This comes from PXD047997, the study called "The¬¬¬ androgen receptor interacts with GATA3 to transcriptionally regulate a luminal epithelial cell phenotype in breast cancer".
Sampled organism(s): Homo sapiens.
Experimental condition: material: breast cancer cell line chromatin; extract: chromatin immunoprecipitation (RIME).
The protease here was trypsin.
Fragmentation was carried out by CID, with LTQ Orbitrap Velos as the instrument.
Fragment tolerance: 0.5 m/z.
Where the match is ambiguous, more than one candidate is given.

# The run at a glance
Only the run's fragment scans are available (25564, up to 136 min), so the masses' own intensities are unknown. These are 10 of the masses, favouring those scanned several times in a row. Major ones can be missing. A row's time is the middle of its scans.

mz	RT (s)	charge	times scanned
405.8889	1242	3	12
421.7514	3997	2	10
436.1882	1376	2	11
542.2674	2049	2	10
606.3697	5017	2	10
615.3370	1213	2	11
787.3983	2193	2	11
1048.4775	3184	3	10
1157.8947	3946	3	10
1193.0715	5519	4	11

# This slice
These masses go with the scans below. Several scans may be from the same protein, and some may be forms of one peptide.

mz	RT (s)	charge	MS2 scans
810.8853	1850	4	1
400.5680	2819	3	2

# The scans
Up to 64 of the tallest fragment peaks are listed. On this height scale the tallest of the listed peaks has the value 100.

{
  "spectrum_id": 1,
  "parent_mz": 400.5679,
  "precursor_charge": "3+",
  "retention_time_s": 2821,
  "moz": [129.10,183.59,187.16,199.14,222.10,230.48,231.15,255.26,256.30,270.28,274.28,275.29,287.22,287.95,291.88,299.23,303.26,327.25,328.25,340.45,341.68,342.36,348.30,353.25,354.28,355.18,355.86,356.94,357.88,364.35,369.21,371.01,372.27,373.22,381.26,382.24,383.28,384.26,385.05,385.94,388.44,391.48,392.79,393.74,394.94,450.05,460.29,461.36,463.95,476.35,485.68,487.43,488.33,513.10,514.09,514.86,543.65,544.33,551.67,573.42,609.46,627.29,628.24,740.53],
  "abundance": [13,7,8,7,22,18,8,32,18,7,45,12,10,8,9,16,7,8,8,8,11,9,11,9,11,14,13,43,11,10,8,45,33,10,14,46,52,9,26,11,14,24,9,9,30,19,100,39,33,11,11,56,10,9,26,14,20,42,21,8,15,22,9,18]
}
Explained peaks: {"y2": 274.28, "y3": 460.29, "y4": 573.42, "y4(2+)": 287.22, "y7(2+)": 487.43, "b3": 383.28, "b5": 627.29, "b6": 740.53, "b6(2+)": 371.01, "b7(2+)": 463.95, "a2": 199.14, "precursor-H2O(3+)": 394.94, "b3 iso1": 384.26, "y3 iso1": 461.36, "b5 iso1": 628.24}
Best candidate: LLREDLWVR
Certainty: 0.99
Source protein: N-acetylglucosamine-6-phosphate deacetylase (AMDHD2, Q9Y303)

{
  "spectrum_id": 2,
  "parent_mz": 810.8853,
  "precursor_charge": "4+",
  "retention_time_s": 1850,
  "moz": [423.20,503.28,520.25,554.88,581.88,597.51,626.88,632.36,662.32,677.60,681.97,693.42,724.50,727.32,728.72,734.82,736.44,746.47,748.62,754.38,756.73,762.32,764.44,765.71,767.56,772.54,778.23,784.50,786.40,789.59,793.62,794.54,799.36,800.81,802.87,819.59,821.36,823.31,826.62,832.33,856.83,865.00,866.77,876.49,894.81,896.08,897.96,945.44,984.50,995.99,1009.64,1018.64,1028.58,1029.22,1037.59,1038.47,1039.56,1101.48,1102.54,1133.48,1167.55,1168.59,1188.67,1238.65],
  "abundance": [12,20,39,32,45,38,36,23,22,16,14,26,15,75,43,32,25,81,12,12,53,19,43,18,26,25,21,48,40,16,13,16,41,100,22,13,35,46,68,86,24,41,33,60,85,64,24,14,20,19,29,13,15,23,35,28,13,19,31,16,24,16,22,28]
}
Explained peaks: {"y15(2+)": 756.73, "y16(2+)": 821.36, "y17(2+)": 894.81, "y20(2+)": 1037.59, "y21(2+)": 1101.48, "y21(3+)": 734.82, "b5": 632.36, "b6": 746.47, "b9(2+)": 520.25, "b10": 1167.55, "b12(2+)": 677.60, "b15(2+)": 865.00, "b10 iso1": 1168.59}
Best candidate: RPQYSNPPVQGEVM[Oxidation]EGADN[Deamidated]QGAGEQGRPVR
Certainty: 0.35
Next best: RPQYSNPPVQGEVM[Oxidation]EGADNQ[Deamidated]GAGEQGRPVR, 0.25; RPQYSNPPVQGEVM[Oxidation]EGADNQGAGEQ[Deamidated]GRPVR, 0.25
Source protein: Y-box-binding protein 1 (YBX1, P67809)

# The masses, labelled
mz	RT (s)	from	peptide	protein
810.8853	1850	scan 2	RPQYSNPPVQGEVM[Oxidation]EGADN[Deamidated]QGAGEQGRPVR (site uncertain)	YBX1
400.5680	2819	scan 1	LLREDLWVR	AMDHD2